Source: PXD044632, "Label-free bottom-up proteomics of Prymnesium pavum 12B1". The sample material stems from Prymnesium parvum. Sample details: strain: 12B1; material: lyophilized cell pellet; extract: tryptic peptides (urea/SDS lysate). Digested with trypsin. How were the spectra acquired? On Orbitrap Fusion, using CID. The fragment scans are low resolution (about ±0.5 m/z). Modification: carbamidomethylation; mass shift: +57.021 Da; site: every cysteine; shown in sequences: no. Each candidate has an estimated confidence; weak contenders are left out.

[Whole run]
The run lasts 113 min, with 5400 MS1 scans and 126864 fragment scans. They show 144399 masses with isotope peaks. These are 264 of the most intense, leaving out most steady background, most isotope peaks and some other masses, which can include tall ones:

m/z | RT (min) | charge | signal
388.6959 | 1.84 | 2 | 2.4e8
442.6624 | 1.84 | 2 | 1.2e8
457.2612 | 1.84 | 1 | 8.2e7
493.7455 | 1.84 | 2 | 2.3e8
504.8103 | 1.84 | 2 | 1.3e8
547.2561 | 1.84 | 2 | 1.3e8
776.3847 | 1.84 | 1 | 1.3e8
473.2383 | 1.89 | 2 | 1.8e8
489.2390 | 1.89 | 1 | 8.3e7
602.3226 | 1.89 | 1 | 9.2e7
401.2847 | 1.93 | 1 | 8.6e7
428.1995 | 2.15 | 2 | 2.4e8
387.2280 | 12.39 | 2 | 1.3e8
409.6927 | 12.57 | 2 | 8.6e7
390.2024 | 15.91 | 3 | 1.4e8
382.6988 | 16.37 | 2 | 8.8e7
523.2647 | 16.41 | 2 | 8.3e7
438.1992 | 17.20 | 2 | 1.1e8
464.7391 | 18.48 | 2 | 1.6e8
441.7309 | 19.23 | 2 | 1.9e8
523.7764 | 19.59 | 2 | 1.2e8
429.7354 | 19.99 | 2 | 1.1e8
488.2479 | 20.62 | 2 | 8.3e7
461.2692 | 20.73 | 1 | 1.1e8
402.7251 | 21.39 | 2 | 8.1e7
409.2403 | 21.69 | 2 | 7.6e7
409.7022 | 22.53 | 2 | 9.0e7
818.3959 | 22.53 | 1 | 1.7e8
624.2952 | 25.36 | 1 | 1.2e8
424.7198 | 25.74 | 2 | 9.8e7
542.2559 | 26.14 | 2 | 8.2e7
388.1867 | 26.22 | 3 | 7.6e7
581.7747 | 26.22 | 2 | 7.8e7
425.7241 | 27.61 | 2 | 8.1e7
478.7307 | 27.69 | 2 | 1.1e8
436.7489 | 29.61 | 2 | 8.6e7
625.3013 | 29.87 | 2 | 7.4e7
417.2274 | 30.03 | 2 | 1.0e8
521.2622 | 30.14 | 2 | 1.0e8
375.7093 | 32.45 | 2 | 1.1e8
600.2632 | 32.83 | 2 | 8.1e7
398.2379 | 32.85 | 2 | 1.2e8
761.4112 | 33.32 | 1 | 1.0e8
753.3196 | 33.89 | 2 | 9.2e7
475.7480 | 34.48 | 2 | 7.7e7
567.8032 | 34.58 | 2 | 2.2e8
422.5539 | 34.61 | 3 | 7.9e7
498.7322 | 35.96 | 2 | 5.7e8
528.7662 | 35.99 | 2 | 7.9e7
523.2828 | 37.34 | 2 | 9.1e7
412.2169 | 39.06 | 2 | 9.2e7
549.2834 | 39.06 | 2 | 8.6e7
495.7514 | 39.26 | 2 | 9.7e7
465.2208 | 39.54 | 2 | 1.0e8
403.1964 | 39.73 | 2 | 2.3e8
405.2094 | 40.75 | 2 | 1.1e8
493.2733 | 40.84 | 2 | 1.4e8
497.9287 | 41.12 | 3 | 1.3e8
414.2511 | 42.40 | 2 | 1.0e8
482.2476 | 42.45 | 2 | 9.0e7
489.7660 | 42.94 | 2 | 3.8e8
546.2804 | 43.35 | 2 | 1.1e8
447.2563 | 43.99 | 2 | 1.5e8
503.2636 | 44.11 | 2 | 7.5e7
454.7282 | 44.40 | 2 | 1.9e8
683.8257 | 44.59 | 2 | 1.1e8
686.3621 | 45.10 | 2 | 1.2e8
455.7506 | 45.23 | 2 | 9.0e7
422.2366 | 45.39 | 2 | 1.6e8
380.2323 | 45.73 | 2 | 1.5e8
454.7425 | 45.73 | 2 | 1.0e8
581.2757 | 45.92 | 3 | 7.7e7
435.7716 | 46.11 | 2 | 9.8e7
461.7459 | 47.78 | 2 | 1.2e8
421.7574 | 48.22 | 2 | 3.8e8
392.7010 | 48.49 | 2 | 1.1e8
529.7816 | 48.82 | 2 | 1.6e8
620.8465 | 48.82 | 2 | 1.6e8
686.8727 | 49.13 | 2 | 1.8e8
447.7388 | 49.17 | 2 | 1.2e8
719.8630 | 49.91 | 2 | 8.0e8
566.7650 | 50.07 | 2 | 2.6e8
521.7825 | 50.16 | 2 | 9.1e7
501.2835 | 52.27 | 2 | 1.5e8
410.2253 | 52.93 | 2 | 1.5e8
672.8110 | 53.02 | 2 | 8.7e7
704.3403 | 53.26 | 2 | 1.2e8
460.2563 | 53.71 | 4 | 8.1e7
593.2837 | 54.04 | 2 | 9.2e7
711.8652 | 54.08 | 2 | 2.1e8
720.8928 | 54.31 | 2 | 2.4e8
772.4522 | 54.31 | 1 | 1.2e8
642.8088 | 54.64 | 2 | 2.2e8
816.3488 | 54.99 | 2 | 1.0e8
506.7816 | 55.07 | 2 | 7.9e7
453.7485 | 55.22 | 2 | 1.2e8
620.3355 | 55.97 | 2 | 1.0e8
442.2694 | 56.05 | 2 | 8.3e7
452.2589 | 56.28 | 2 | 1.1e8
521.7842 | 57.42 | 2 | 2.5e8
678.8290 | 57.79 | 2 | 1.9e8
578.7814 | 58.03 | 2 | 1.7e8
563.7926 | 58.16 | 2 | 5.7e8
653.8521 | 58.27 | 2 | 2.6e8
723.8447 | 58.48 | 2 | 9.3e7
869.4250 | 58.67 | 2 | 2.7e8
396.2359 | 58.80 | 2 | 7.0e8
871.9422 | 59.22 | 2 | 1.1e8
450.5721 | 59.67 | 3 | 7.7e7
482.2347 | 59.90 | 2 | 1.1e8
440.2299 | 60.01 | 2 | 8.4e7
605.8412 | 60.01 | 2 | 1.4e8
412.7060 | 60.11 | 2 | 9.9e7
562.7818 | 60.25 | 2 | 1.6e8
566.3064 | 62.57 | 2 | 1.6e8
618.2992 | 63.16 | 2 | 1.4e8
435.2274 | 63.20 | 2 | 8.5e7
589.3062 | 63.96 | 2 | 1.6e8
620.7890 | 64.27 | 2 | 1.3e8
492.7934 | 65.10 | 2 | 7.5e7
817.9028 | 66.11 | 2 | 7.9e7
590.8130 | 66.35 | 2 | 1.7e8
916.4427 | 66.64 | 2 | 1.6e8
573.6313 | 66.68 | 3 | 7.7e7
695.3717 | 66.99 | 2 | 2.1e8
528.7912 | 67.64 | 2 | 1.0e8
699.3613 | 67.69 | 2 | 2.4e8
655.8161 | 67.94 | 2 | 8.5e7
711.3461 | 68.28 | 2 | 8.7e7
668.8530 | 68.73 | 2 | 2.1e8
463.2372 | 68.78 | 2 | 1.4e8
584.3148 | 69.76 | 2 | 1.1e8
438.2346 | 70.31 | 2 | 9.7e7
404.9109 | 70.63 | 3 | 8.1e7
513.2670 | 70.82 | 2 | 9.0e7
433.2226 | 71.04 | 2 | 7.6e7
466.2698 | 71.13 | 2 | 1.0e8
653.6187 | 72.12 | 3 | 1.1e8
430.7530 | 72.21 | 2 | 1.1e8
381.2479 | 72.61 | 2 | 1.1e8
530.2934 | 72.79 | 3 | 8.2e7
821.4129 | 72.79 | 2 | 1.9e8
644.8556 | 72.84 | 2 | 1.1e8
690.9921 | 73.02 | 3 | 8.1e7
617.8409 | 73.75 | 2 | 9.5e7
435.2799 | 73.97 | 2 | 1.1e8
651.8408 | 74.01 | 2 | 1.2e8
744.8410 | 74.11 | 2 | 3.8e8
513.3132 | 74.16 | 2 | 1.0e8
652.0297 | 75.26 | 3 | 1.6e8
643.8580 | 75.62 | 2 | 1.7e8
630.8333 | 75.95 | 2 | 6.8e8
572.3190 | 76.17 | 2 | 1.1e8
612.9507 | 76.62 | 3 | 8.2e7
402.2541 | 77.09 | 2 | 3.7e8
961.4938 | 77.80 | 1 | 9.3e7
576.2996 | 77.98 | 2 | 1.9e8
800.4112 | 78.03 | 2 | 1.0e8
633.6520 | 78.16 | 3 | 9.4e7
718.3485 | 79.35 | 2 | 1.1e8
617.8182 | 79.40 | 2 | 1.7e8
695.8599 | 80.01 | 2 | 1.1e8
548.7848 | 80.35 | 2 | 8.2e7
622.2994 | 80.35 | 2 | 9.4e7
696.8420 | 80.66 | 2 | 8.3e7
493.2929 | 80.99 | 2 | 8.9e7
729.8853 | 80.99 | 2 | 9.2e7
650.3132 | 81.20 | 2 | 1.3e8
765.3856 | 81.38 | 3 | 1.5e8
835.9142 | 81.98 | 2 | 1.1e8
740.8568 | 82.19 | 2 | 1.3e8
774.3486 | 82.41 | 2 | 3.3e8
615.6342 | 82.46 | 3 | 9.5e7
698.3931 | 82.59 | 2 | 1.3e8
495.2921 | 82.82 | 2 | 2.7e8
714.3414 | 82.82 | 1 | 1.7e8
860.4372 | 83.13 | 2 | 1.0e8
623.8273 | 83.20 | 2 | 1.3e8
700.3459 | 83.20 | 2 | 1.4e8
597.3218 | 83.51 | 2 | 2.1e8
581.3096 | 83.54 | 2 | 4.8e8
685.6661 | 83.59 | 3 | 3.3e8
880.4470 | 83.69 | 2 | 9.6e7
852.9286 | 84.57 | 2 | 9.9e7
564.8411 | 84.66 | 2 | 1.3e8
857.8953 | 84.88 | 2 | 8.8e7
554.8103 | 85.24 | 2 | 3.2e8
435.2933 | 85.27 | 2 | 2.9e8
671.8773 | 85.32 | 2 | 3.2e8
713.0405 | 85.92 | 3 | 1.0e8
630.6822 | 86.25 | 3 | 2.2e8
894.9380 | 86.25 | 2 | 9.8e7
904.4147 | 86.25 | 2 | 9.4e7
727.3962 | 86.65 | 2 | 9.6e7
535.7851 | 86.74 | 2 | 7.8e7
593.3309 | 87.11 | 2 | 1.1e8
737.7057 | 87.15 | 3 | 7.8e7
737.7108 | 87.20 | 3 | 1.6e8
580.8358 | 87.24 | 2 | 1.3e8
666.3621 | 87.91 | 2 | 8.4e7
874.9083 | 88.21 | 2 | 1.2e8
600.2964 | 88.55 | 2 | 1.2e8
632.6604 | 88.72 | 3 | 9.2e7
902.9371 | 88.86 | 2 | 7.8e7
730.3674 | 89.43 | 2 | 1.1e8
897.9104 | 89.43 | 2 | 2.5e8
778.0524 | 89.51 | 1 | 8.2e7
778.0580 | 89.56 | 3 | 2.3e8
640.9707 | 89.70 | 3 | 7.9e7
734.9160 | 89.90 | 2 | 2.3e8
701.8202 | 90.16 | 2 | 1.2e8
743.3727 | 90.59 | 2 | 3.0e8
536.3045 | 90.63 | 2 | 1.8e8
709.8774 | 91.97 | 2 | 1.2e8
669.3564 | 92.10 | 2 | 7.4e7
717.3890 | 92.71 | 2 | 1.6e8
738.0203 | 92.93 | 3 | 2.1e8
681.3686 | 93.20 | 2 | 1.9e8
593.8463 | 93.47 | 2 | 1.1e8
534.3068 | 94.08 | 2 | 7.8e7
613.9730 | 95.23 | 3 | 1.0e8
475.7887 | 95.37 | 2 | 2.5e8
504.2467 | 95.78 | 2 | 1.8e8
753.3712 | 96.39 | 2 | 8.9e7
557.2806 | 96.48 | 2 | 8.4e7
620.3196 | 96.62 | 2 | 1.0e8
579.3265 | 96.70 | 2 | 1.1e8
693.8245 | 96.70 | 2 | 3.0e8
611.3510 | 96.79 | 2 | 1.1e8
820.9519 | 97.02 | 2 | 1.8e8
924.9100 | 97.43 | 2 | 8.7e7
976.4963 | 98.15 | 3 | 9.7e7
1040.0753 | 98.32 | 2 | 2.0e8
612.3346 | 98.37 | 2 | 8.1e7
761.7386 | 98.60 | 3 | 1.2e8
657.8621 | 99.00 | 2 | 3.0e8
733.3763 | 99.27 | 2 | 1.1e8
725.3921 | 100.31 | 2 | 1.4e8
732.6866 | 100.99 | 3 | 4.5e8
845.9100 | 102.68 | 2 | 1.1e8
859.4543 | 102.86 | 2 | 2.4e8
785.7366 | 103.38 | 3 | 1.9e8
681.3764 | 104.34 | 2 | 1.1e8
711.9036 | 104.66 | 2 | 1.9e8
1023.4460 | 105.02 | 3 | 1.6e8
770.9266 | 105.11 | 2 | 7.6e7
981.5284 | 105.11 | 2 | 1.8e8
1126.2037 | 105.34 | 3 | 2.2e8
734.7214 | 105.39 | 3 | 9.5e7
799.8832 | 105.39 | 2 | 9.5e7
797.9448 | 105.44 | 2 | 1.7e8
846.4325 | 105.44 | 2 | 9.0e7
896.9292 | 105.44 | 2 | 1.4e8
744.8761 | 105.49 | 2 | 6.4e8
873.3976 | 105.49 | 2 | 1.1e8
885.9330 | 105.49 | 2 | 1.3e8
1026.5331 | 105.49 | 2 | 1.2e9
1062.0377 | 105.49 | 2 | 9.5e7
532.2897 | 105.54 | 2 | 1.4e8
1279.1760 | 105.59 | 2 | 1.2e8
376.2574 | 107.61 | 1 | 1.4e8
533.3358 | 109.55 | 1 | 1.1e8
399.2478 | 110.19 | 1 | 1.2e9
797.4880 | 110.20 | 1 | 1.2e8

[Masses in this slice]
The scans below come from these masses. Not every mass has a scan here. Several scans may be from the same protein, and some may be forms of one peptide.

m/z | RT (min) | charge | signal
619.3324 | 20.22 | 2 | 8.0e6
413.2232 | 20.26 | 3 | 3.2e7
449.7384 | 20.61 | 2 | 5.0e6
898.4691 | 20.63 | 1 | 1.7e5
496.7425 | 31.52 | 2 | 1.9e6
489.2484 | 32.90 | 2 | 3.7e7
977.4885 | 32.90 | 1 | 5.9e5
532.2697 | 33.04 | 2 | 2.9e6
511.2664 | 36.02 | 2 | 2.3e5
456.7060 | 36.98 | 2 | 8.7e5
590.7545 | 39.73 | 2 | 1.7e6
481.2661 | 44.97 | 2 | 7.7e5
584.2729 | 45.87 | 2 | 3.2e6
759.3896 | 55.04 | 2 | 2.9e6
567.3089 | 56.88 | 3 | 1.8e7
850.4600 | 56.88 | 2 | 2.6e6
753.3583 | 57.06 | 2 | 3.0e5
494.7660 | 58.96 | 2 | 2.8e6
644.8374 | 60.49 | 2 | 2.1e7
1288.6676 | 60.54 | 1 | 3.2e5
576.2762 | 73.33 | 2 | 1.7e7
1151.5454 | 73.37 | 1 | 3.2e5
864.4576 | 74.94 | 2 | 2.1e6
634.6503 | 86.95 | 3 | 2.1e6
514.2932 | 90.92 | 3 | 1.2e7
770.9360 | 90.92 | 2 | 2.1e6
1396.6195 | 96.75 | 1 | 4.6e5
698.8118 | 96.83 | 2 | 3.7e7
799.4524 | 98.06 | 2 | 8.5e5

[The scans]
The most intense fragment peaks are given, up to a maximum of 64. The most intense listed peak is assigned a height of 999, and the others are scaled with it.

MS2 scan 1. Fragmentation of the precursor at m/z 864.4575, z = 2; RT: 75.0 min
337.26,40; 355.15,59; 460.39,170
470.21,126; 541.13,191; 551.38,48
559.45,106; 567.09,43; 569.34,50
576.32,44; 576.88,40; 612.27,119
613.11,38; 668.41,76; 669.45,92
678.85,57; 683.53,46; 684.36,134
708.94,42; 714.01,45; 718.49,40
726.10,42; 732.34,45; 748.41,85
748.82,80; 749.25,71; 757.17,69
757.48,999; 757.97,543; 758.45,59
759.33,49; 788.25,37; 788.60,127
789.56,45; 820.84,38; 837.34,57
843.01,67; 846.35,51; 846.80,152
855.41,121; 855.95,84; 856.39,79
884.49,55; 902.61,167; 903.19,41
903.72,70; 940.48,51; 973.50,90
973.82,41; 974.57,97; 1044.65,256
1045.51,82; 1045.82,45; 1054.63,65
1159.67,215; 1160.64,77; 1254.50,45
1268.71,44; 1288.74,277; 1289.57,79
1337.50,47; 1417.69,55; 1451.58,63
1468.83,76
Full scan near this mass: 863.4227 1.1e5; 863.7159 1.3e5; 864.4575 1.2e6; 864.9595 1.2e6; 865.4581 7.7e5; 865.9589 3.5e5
Likeliest peptide: [Formyl]-SVPKEDAANGTAVSLIK
Estimated confidence: favoured
Peak assignments:
- 460.39: y4
- 551.38: b5-H2O
- 559.45: y5
- 569.34: b5
- 684.36: b6
- 708.94: y14^2
- 748.41: y15-H2O^2
- 757.48: y15^2
- 788.60: y8
- 789.56: y8+i
- 855.41: precursor-H2O^2
- 884.49: y9-H2O
- 902.61: y9
- 940.48: b9
- 973.50: y10
- 1044.65: y11
- 1045.51: y11+i
- 1159.67: y12
- 1160.64: y12+i
- 1268.71: b13
- 1288.74: y13
- 1289.57: y13+i
- 1468.83: b15

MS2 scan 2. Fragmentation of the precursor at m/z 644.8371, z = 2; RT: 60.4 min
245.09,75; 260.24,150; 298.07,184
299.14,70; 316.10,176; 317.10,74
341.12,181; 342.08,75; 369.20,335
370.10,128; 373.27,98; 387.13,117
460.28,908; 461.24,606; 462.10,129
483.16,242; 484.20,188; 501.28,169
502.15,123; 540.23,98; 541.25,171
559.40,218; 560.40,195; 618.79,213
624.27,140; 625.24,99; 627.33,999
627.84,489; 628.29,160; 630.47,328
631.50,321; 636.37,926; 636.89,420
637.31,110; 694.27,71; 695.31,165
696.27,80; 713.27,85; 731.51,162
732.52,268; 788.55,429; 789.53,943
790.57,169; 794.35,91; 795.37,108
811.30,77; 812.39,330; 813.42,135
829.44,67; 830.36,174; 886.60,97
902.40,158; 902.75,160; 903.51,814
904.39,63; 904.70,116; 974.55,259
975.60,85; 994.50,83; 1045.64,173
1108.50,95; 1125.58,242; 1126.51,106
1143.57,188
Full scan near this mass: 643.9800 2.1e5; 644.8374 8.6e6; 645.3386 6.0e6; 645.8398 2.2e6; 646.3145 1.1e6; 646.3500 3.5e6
Likeliest peptide: EDAANGTAVSLIK
Estimated confidence: secure
Peak assignments:
- 245.09: b2
- 260.24: y2
- 298.07: b3-H2O
- 316.10: b3
- 369.20: b4-H2O
- 373.27: y3
- 387.13: b4
- 460.28: y4
- 483.16: b5-H2O
- 501.28: b5
- 540.23: b6-H2O
- 541.25: b6-NH3
- 559.40: y5
- 630.47: y6
- 713.27: b8-NH3
- 731.51: y7
- 788.55: y8
- 811.30: b9-H2O
- 812.39: b9-NH3
- 813.42: b9-NH3+i
- 829.44: b9
- 1125.58: b12-NH3
- 1126.51: b12-NH3+i

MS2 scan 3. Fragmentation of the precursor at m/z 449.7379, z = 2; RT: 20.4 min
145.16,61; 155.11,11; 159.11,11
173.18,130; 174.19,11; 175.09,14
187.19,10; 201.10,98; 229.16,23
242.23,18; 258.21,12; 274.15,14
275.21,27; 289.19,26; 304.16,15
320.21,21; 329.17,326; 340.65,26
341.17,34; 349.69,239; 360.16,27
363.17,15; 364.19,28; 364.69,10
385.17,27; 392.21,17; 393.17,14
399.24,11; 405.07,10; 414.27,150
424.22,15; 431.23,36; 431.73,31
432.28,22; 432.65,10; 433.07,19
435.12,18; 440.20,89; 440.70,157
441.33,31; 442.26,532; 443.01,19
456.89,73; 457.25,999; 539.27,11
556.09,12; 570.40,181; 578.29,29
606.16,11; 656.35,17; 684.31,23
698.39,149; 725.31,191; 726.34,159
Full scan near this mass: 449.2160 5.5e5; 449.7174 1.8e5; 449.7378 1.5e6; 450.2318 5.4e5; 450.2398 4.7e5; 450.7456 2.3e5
Likeliest peptide: AEQIPAGGR
Estimated confidence: secure
Peak assignments:
- 173.18: a2
- 201.10: b2
- 229.16: y5^2
- 289.19: y3
- 329.17: b3
- 349.69: y7^2
- 360.16: y4
- 414.27: y8^2 or a4
- 440.20: y5-NH3
- 440.70: precursor-H2O^2
- 442.26: b4
- 457.25: y5
- 570.40: y6
- 698.39: y7

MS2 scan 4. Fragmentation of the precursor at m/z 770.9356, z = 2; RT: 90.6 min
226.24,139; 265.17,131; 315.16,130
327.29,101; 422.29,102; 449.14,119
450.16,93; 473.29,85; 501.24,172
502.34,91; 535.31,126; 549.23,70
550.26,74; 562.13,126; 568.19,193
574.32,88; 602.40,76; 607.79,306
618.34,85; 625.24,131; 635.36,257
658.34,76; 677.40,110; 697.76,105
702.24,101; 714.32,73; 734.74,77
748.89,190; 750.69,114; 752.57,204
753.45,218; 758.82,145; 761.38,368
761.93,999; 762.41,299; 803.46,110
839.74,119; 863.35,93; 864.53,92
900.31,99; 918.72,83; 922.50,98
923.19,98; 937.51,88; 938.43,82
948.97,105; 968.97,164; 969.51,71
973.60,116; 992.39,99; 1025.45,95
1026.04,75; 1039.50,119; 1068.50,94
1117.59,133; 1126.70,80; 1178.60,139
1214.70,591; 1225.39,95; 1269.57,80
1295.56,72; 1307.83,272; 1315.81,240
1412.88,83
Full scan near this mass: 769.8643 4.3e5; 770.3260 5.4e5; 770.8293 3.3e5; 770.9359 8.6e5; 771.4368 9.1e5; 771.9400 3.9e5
Likeliest peptide: KPTPPGVLQFLESK
Estimated confidence: secure
Peak assignments:
- 226.24: b2
- 327.29: b3
- 607.79: y11^2
- 658.34: y12^2
- 677.40: b7
- 761.93: precursor-H2O^2
- 864.53: y7
- 918.72: b9
- 1117.59: y10
- 1178.60: b11
- 1214.70: y11
- 1307.83: b12
- 1315.81: y12
- 1412.88: y13

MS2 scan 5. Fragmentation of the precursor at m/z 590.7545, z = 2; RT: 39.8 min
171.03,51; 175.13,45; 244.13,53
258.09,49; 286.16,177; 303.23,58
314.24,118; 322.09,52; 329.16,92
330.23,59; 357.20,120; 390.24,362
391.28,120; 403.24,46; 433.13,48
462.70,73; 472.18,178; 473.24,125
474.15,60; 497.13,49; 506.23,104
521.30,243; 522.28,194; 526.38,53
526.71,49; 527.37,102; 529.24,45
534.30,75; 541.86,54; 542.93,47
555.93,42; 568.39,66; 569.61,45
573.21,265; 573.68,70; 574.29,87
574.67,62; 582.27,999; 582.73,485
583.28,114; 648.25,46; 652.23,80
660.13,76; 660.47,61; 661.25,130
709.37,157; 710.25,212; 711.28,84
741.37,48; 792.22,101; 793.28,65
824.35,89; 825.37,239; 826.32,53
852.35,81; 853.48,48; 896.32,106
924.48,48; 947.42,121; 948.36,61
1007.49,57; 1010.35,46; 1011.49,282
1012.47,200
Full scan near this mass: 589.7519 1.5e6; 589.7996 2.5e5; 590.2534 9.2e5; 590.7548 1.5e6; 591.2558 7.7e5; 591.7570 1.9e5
Likeliest peptide: VADADGMMSQR
Estimated confidence: secure
Peak assignments:
- 171.03: b2
- 175.13: y1
- 258.09: a3
- 286.16: b3
- 303.23: y2
- 329.16: a4
- 357.20: b4
- 390.24: y3
- 391.28: y3+i
- 472.18: b5
- 521.30: y4
- 529.24: b6
- 582.73: precursor-NH3^2
- 652.23: y5
- 709.37: y6
- 824.35: y7
- 1010.35: y9

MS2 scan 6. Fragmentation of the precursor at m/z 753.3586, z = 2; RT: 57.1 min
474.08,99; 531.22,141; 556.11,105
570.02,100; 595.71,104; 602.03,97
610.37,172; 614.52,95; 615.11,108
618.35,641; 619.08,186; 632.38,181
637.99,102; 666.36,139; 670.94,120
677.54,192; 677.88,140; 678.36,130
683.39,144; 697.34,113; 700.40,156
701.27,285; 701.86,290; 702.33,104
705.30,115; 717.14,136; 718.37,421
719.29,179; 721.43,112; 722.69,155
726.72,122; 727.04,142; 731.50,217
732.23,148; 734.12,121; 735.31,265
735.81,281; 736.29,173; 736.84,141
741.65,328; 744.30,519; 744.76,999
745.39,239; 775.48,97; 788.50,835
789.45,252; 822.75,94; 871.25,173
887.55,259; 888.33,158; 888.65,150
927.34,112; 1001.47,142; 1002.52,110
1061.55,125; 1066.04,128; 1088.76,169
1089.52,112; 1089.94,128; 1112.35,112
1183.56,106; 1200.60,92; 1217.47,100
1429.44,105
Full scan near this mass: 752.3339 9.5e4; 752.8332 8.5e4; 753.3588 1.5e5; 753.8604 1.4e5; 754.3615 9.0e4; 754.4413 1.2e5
Likeliest peptide: SSNESNVGLSELNR
Estimated confidence: secure
Peak assignments:
- 531.22: y4
- 618.35: y5
- 666.36: y12^2
- 700.40: b7-H2O
- 718.37: b7
- 719.29: b7+i
- 731.50: y6
- 744.76: precursor-H2O^2
- 775.48: b8
- 788.50: y7
- 789.45: y7+i
- 887.55: y8
- 1001.47: y9
- 1002.52: y9+i
- 1088.76: y10
- 1200.60: b12-NH3 or y11-NH3

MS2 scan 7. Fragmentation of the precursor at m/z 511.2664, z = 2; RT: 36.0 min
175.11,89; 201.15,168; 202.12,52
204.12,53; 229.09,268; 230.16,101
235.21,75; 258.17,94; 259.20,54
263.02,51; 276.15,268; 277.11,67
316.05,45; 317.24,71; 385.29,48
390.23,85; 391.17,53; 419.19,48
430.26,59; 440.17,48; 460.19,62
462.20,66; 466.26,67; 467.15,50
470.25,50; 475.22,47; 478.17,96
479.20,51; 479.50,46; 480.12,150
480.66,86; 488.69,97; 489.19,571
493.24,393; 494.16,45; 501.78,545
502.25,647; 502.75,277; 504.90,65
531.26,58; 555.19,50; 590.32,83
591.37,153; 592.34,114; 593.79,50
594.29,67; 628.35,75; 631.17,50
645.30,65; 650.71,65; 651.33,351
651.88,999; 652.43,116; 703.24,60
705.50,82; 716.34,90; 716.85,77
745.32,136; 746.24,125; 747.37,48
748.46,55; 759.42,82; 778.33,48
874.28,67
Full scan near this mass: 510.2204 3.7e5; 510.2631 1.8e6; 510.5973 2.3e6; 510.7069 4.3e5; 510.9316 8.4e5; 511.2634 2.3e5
Likeliest peptide: unidentified

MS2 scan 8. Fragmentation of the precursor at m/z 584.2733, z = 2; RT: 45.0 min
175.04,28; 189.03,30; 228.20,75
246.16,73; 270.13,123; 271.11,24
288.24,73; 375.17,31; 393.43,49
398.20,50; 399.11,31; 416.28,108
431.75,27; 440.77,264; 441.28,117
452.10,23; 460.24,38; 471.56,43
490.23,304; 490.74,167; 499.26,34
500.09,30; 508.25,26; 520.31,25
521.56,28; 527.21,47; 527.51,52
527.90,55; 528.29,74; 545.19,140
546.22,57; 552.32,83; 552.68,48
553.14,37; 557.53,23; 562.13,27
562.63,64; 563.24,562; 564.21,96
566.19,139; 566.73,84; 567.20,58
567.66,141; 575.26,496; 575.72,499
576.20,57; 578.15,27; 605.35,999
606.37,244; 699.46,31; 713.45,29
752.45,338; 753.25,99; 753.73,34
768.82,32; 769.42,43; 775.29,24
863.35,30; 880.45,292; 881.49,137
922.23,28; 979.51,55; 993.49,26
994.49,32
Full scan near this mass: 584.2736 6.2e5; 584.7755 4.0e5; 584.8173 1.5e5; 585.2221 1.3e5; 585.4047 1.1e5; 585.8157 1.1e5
Likeliest peptide: STVQM[Oxidation]PDFAR
Estimated confidence: secure
Peak assignments:
- 175.04: y1
- 189.03: b2
- 228.20: y2-H2O
- 246.16: y2
- 270.13: b3-H2O
- 288.24: b3
- 375.17: y3-H2O
- 398.20: b4-H2O
- 416.28: b4
- 440.77: y7^2
- 490.23: y8^2
- 508.25: y4
- 545.19: b5-H2O
- 563.24: b5
- 564.21: b5+i
- 575.72: precursor-H2O^2
- 605.35: y5
- 606.37: y5+i
- 752.45: y6
- 753.25: y6+i
- 775.29: b7
- 863.35: y7-NH3
- 880.45: y7
- 881.49: y7+i
- 979.51: y8
- 993.49: b9

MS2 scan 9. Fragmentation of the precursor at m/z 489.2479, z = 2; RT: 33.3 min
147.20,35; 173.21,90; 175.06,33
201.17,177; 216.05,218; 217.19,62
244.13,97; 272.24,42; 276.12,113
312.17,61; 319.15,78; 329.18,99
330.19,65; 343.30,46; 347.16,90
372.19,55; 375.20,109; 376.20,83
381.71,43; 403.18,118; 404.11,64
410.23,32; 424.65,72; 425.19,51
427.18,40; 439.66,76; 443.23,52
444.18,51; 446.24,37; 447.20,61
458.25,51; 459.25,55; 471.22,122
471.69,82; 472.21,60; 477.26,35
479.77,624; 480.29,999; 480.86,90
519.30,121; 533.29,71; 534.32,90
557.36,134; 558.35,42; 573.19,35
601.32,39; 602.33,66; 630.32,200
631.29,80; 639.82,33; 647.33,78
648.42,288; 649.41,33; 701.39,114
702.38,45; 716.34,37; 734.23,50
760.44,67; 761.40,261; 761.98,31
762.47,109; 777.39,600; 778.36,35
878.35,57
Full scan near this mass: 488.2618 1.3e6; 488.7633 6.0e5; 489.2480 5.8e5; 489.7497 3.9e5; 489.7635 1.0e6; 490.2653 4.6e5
Likeliest peptide: VTEEFQPK
Estimated confidence: secure
Peak assignments:
- 147.20: y1
- 173.21: a2
- 201.17: b2
- 244.13: y2
- 312.17: b3-H2O
- 330.19: b3
- 372.19: y3
- 459.25: b4
- 480.29: precursor-H2O^2
- 519.30: y4
- 630.32: y5-H2O
- 648.42: y5
- 649.41: y5+i
- 716.34: b6-H2O
- 760.44: y6-NH3
- 777.39: y6
- 778.36: y6+i
- 878.35: y7

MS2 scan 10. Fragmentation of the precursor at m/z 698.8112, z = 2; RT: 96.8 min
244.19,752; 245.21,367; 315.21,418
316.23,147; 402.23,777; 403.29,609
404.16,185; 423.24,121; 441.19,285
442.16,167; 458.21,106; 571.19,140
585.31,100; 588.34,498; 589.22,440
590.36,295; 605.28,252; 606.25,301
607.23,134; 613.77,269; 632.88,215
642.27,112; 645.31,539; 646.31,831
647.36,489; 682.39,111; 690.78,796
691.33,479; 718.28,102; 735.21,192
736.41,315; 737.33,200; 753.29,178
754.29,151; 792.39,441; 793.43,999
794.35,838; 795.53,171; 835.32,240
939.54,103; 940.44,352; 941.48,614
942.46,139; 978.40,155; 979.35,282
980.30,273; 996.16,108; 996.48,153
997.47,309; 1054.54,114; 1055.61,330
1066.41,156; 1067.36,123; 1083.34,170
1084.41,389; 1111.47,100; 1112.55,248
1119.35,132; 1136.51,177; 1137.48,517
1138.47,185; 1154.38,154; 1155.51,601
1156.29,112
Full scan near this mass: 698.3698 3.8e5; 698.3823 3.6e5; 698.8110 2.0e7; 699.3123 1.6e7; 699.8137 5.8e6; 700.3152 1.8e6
Likeliest peptide: DGGGGNFFGWSAPK
Estimated confidence: secure
Peak assignments:
- 244.19: y2
- 315.21: y3
- 402.23: y4
- 441.19: b6-NH3
- 458.21: b6
- 588.34: y5
- 605.28: b7
- 645.31: y6
- 690.78: precursor-NH3^2
- 735.21: b8-NH3
- 792.39: y7
- 939.54: y8
- 978.40: b10-NH3
- 1136.51: b12-NH3

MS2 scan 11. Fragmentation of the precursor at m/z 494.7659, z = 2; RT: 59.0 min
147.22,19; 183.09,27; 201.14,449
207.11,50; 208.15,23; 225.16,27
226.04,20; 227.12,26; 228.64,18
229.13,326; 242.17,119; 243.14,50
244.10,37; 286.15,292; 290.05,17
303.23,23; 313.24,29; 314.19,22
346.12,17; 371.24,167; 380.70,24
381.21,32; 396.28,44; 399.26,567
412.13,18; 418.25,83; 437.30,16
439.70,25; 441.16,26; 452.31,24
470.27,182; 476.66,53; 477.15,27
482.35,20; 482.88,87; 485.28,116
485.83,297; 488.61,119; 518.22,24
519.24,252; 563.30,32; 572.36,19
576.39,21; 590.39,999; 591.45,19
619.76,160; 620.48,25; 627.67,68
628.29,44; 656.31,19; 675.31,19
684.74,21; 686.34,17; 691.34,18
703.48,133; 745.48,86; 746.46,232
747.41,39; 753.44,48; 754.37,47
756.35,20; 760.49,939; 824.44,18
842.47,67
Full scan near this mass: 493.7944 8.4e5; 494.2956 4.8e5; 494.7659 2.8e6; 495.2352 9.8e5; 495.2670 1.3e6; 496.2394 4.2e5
Likeliest peptide: DLGLATDGVK
Estimated confidence: secure
Peak assignments:
- 201.14: a2
- 229.13: b2
- 286.15: b3
- 303.23: y3
- 371.24: a4
- 380.70: y8^2
- 381.21: b4-H2O
- 399.26: b4
- 418.25: y4
- 452.31: b5-H2O
- 470.27: b5
- 485.83: precursor-H2O^2
- 519.24: y5
- 572.36: y6-H2O
- 590.39: y6
- 591.45: y6+i
- 703.48: y7
- 760.49: y8
- 824.44: b9-H2O
- 842.47: b9

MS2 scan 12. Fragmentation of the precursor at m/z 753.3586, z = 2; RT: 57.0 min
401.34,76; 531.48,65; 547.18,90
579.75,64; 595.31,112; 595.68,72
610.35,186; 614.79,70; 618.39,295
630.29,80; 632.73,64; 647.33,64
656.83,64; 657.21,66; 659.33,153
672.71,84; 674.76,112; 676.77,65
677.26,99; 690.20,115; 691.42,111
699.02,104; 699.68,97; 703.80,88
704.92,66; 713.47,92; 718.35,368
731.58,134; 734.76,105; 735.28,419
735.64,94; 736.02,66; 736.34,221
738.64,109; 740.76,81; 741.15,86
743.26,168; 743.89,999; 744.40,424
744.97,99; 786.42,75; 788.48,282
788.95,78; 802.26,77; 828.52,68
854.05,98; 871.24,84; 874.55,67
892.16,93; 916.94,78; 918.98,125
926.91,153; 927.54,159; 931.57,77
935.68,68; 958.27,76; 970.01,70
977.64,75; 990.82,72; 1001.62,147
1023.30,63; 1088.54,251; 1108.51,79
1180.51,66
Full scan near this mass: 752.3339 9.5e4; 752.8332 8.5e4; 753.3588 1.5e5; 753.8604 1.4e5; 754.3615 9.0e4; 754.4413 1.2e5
Same precursor as scan 6 and at about the same time. Shared peaks include scan 6's b7, y4, y5, y6, y7, y9 and y10.
Likeliest peptide: SSNESNVGLSELNR
Estimated confidence: probable
Peak assignments:
- 531.48: y4
- 618.39: y5
- 713.47: y6-H2O
- 718.35: b7
- 731.58: y6
- 743.89: precursor-H2O^2
- 788.48: y7
- 1001.62: y9
- 1088.54: y10

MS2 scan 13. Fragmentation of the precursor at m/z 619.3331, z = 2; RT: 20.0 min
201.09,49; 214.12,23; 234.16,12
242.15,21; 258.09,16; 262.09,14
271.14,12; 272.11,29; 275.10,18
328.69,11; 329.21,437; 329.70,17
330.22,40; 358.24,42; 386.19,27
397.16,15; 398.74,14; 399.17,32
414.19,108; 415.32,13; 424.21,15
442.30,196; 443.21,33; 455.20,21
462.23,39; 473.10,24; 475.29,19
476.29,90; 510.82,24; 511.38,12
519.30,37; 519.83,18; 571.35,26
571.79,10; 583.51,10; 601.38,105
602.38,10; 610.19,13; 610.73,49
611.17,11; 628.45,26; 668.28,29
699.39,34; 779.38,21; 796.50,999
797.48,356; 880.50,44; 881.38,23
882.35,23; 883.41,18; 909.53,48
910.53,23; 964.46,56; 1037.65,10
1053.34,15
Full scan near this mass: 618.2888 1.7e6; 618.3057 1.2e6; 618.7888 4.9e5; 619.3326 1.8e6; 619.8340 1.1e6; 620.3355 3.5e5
Relative to scan 3, the neutral mass is about 339.19 Da heavier. Shared peaks include scan 3's b2, b3 and b4. Shifted by that mass, divided by the ion's charge: that scan's y3 to 628.45 (y7 here), y4 to 699.39 (y8 here), y5 to 796.50 (y9 here), y6 to 909.53 (y10 here), y7^2 to 519.30 (y11^2 here).
Likeliest peptide: AEQIPAGGRPGGK
Estimated confidence: secure
Peak assignments:
- 201.09: b2
- 329.21: b3
- 358.24: y4
- 414.19: a4
- 442.30: b4
- 443.21: b4+i
- 519.30: y11^2
- 571.35: y6
- 628.45: y7
- 699.39: y8
- 779.38: y9-NH3
- 796.50: y9
- 797.48: y9+i
- 880.50: b9
- 881.38: b9+i
- 909.53: y10
- 910.53: y10+i

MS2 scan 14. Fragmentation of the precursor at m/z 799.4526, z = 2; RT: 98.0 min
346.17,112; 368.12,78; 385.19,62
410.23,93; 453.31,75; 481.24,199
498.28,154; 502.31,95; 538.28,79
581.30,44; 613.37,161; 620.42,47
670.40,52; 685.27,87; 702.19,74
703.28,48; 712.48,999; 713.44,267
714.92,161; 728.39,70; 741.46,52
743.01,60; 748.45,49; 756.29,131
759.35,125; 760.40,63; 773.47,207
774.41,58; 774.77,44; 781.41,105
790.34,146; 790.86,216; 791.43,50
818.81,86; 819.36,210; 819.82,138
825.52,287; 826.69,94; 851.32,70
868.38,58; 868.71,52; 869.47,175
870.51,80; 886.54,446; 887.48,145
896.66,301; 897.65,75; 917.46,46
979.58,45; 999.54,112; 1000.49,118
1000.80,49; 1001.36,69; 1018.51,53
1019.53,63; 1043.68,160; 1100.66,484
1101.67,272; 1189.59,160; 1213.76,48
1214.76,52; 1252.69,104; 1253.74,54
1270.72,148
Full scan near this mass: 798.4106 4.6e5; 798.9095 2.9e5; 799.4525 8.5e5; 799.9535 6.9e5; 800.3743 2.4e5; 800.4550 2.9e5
Likeliest peptide: ANAAGIGFAIPIGVAQK
Estimated confidence: secure
Peak assignments:
- 346.17: y3
- 368.12: b5-NH3
- 385.19: b5
- 481.24: b6-NH3
- 498.28: b6
- 502.31: y5
- 538.28: b7-NH3
- 685.27: b8-NH3
- 712.48: y7
- 713.44: y7+i
- 773.47: b9
- 774.41: b9+i
- 790.34: precursor-H2O^2
- 825.52: y8
- 826.69: y8+i
- 869.47: b10-NH3
- 870.51: b10-NH3+i
- 886.54: b10
- 887.48: b10+i
- 896.66: y9
- 897.65: y9+i
- 1043.68: y10
- 1100.66: y11
- 1101.67: y11+i
- 1213.76: y12
- 1252.69: b14
- 1270.72: y13

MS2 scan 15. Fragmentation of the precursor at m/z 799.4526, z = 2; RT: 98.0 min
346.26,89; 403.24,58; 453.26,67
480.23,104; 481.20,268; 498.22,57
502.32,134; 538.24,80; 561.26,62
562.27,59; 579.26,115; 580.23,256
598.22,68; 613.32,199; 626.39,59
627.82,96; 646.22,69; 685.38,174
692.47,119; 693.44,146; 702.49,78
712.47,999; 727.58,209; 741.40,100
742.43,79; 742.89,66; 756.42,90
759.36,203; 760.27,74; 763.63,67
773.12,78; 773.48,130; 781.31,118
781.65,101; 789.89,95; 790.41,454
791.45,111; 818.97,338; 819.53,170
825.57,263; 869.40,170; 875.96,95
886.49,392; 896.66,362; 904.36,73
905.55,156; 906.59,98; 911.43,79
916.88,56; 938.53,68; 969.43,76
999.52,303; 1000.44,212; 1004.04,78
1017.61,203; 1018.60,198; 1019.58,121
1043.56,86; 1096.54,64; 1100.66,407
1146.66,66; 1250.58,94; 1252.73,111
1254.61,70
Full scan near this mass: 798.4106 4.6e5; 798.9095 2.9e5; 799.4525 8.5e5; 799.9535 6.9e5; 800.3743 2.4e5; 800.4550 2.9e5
The same precursor as scan 14 and at about the same time. Recurring here: scan 14's b14, y3, y5, y7, y8, y9, y10 and y11.
Likeliest peptide: ANAAGIGFAIPIGVAQK
Estimated confidence: secure
Peak assignments:
- 346.26: y3
- 480.23: b6-H2O
- 481.20: b6-NH3
- 498.22: b6
- 502.32: y5
- 538.24: b7-NH3
- 685.38: b8-NH3
- 702.49: b8
- 712.47: y7
- 756.42: b9-NH3
- 773.48: b9
- 790.41: precursor-H2O^2
- 825.57: y8
- 869.40: b10-NH3
- 886.49: b10
- 896.66: y9
- 1043.56: y10
- 1096.54: b12
- 1100.66: y11
- 1252.73: b14

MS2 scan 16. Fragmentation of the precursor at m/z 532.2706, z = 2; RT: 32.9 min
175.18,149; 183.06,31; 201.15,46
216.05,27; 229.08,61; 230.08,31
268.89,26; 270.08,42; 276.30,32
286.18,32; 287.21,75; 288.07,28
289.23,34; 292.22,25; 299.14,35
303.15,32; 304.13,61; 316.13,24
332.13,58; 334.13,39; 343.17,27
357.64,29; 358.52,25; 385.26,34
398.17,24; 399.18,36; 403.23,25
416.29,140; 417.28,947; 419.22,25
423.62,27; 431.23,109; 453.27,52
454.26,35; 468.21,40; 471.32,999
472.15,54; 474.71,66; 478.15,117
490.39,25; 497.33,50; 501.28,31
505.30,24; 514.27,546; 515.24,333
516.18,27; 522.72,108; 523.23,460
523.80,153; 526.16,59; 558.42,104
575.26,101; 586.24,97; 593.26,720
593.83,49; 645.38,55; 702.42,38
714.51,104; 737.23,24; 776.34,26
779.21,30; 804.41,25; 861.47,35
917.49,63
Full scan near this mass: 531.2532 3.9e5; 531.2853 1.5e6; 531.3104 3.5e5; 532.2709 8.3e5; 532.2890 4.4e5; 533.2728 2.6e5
Likeliest peptide: DSFKDPNLK
Estimated confidence: secure
Peak assignments:
- 175.18: a2
- 332.13: b3-H2O
- 431.23: y7^2
- 471.32: y4
- 472.15: y4+i
- 478.15: b4
- 523.23: precursor-H2O^2
- 575.26: b5-H2O
- 586.24: y5
- 593.26: b5
- 714.51: y6
- 804.41: b7
- 861.47: y7
- 917.49: b8

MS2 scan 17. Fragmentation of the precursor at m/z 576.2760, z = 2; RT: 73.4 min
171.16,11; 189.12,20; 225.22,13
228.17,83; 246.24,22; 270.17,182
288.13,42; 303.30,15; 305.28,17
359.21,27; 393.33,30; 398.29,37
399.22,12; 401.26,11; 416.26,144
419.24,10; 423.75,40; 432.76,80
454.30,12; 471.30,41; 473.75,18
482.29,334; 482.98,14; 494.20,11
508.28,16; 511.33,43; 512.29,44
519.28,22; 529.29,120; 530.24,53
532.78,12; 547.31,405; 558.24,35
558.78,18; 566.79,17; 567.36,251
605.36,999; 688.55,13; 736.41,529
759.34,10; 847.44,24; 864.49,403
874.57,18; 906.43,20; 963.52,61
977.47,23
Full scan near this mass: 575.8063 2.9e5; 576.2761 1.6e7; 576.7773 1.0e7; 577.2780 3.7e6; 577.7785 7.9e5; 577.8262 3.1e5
Against scan 8, this peptide measures about 15.99 Da lighter. Recurring here: scan 8's b2, b3, b4, y2, y4 and y5. Moved by the same mass: that scan's b5 to 547.31, b7 to 759.34, b9 to 977.47, y6 to 736.41, y7 to 864.49.
Likeliest peptide: STVQMPDFAR
Estimated confidence: secure
Peak assignments:
- 189.12: b2
- 228.17: y2-H2O
- 246.24: y2
- 270.17: b3-H2O
- 288.13: b3
- 393.33: y3
- 398.29: b4-H2O
- 416.26: b4
- 423.75: y7-H2O^2
- 432.76: y7^2
- 482.29: y8^2
- 508.28: y4
- 519.28: a5
- 529.29: b5-H2O
- 547.31: b5
- 567.36: precursor-H2O^2
- 605.36: y5
- 736.41: y6
- 759.34: b7
- 847.44: y7-NH3
- 864.49: y7
- 906.43: b8
- 963.52: y8
- 977.47: b9

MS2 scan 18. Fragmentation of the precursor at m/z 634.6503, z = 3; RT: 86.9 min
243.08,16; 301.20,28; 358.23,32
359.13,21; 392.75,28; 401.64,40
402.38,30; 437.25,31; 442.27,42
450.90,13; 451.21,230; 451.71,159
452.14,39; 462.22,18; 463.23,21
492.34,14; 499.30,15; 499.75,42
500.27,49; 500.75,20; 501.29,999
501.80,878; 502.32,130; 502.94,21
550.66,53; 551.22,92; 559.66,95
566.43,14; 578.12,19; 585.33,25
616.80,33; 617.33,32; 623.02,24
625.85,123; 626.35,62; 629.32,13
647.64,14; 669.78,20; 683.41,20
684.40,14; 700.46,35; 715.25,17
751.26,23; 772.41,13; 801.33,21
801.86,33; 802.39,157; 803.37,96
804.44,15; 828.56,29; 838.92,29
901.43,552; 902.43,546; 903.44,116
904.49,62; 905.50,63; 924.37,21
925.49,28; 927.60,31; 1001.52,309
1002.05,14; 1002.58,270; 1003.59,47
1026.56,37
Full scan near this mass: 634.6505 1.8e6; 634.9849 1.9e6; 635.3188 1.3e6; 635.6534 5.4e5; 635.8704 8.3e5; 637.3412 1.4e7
Likeliest peptide: SMKDPGWVPPELYTPGK
Estimated confidence: secure
Peak assignments:
- 301.20: y3
- 401.64: b7^2
- 402.38: y4
- 451.21: b8^2
- 462.22: b4
- 499.75: b9^2
- 501.29: y9^2
- 551.22: y10^2
- 801.33: b14^2
- 802.39: b7
- 803.37: b7+i
- 901.43: b8
- 1001.52: y9

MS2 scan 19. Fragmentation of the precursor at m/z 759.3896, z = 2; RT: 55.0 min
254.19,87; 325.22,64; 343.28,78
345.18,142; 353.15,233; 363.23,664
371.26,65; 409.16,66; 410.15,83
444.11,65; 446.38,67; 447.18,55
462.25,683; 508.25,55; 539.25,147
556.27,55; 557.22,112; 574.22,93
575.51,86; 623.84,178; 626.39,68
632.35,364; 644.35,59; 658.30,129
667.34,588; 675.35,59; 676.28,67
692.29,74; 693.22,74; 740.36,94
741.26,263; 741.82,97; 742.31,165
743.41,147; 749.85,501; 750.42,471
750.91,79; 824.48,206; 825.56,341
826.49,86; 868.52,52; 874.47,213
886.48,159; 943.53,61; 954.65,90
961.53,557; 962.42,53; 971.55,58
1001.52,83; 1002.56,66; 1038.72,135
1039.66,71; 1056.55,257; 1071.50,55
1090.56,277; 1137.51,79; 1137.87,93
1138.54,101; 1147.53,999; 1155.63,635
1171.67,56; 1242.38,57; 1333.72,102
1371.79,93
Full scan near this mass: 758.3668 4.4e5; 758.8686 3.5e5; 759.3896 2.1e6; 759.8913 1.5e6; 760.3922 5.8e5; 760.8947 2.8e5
Likeliest peptide: ALSVGESNQGIVSEK
Estimated confidence: secure
Peak assignments:
- 254.19: b3-H2O
- 343.28: a4
- 345.18: y3-H2O
- 353.15: b4-H2O
- 363.23: y3
- 371.26: b4
- 410.15: b5-H2O
- 462.25: y4
- 539.25: b6-H2O
- 557.22: b6
- 574.22: y11^2
- 575.51: y5
- 623.84: y12^2
- 626.39: b7-H2O
- 632.35: y6
- 644.35: b7
- 658.30: y13-H2O^2
- 667.34: y13^2
- 740.36: b8-H2O
- 741.26: b8-NH3
- 750.42: precursor-H2O^2
- 868.52: b9-H2O
- 874.47: y8
- 886.48: b9
- 961.53: y9
- 962.42: y9+i
- 1056.55: b11
- 1090.56: y10
- 1137.51: b12-H2O
- 1138.54: b12-NH3
- 1147.53: y11
- 1155.63: b12
- 1333.72: y13
- 1371.79: b14

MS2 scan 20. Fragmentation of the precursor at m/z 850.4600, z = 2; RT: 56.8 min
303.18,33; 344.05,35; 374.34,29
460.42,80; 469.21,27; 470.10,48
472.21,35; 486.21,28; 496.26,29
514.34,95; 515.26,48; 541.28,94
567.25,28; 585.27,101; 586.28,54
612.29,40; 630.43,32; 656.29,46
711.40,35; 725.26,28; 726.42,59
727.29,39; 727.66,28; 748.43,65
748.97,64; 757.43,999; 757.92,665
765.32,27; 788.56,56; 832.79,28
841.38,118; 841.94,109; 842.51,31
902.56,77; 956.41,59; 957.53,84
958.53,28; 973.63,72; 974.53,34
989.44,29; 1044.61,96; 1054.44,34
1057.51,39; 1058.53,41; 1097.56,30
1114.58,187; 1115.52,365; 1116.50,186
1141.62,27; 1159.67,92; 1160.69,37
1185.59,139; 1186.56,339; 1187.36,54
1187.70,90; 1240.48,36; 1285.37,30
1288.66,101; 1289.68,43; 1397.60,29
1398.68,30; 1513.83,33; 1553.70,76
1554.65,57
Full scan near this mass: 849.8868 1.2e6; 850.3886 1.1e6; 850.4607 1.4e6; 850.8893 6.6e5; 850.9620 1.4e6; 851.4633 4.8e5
Compared with scan 2, the neutral mass is about 411.25 Da heavier. Shared peaks include scan 2's y4, y6 and y8. Shifted by that mass: that scan's b2 to 656.29 (b6 here).
Likeliest peptide: SVPKEDAANGTAVSLIK
Estimated confidence: secure
Peak assignments:
- 460.42: y4
- 541.28: b5
- 630.43: y6
- 656.29: b6
- 757.43: y15^2
- 788.56: y8
- 841.38: precursor-H2O^2
- 902.56: y9
- 973.63: y10
- 974.53: y10+i
- 1044.61: y11
- 1159.67: y12
- 1160.69: y12+i
- 1288.66: y13
- 1289.68: y13+i
- 1398.68: y14-H2O
- 1513.83: y15
- 1553.70: b16
- 1554.65: b16+i

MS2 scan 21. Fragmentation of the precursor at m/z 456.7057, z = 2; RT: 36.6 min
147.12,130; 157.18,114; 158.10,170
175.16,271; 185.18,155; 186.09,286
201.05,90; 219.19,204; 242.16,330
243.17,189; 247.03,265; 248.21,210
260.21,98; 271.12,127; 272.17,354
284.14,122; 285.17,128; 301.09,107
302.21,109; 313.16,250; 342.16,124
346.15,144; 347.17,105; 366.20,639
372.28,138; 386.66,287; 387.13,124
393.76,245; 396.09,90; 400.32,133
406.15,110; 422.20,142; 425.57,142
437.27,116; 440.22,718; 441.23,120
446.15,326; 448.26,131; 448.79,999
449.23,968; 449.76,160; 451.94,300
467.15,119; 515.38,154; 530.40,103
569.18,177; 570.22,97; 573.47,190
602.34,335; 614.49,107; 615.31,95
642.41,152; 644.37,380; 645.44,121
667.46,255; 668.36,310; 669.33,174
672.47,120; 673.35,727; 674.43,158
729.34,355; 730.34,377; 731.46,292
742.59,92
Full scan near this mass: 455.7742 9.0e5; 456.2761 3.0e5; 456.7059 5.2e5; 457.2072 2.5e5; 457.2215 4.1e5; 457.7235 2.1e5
Likeliest peptide: unidentified

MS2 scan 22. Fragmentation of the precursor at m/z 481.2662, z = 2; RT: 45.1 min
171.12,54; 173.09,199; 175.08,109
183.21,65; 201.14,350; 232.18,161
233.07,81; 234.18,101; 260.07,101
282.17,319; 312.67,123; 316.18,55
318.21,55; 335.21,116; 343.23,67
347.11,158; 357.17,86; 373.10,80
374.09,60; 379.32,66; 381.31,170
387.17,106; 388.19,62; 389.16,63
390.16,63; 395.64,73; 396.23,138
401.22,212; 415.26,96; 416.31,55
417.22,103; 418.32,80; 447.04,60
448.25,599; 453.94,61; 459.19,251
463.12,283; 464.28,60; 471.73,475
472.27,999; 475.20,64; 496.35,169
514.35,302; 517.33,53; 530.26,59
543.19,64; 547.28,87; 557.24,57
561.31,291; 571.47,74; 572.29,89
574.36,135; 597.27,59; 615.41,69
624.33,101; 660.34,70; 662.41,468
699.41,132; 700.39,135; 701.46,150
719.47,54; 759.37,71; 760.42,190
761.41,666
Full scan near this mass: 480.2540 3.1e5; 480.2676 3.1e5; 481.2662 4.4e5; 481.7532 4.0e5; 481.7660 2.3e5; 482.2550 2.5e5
Likeliest peptide: VTVTLTDGR
Estimated confidence: secure
Peak assignments:
- 173.09: a2
- 175.08: y1
- 183.21: b2-H2O
- 201.14: b2
- 232.18: y2
- 282.17: b3-H2O
- 347.11: y3
- 381.31: y7^2
- 401.22: b4
- 448.25: y4
- 472.27: precursor-H2O^2
- 496.35: b5-H2O
- 514.35: b5
- 561.31: y5
- 615.41: b6
- 662.41: y6
- 761.41: y7

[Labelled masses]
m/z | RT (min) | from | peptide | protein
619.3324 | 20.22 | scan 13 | AEQIPAGGRPGGK | Uncharacterized protein (A0AB34JNG4)
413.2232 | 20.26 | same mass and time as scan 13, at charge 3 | AEQIPAGGRPGGK | Uncharacterized protein (A0AB34JNG4)
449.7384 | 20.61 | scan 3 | AEQIPAGGR | Uncharacterized protein (A0AB34JNG4)
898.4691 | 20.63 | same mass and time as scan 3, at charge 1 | AEQIPAGGR | Uncharacterized protein (A0AB34JNG4)
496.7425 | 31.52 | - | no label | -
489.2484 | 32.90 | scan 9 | VTEEFQPK | Uncharacterized protein (A0AB34JNG4)
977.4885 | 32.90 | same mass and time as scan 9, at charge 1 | VTEEFQPK | Uncharacterized protein (A0AB34JNG4)
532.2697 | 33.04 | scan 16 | DSFKDPNLK | Uncharacterized protein (A0AB34K793)
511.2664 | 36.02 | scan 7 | no label | -
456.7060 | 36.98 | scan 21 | no label | -
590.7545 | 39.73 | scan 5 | VADADGMMSQR | C3H1-type domain-containing protein (A0AB34IBW6)
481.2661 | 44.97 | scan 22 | VTVTLTDGR | PDZ domain-containing protein (A0AB34K788)
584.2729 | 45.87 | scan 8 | STVQM[Oxidation]PDFAR | Uncharacterized protein (A0AB34JNG4)
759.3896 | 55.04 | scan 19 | ALSVGESNQGIVSEK | Uncharacterized protein (A0AB34K793)
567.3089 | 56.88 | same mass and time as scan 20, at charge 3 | SVPKEDAANGTAVSLIK | Uncharacterized protein (A0AB34JNG4)
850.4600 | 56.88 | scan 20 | SVPKEDAANGTAVSLIK | Uncharacterized protein (A0AB34JNG4)
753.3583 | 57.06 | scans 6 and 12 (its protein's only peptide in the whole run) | SSNESNVGLSELNR | GPI inositol-deacylase (A0AB34JQJ7) (rests on one peptide)
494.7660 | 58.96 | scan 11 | DLGLATDGVK | SAP domain-containing protein (A0AB34IUX6)
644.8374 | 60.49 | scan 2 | EDAANGTAVSLIK | Uncharacterized protein (A0AB34JNG4)
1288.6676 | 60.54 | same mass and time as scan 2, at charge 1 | EDAANGTAVSLIK | Uncharacterized protein (A0AB34JNG4)
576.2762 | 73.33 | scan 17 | STVQMPDFAR | Uncharacterized protein (A0AB34JNG4)
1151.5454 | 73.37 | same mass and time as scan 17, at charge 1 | STVQMPDFAR | Uncharacterized protein (A0AB34JNG4)
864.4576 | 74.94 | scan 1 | [Formyl]-SVPKEDAANGTAVSLIK (uncertain) | Uncharacterized protein (A0AB34JNG4), if the peptide is right
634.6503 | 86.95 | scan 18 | SMKDPGWVPPELYTPGK | Uncharacterized protein (A0AB34JNG4)
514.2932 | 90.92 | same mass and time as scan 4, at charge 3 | KPTPPGVLQFLESK | Uncharacterized protein (A0AB34JNG4)
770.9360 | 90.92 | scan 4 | KPTPPGVLQFLESK | Uncharacterized protein (A0AB34JNG4)
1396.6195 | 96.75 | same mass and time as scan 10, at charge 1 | DGGGGNFFGWSAPK | Uncharacterized protein (A0AB34JNG4)
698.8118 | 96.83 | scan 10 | DGGGGNFFGWSAPK | Uncharacterized protein (A0AB34JNG4)
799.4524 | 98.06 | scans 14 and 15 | ANAAGIGFAIPIGVAQK | PDZ domain-containing protein (A0AB34K788)

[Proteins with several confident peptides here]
- Scans 2, 3, 4, 8, 9, 10, 13, 17, 18 and 20: 9 peptides of Uncharacterized protein (AB1Y20_017495, A0AB34JNG4). These scans cover residues 6-45, 49-62, 78-91, 95-102 and 140-156 of its 160 residues. Scan 1 may belong here too.
- Scans 14, 15 and 22: 2 peptides of PDZ domain-containing protein (AB1Y20_000665, A0AB34K788). These scans cover residues 242-250 and 363-379 of its 501 residues.
- Scans 16 and 19: 2 peptides of Uncharacterized protein (AB1Y20_001252, A0AB34K793). These scans cover residues 53-61 and 128-142 of its 152 residues.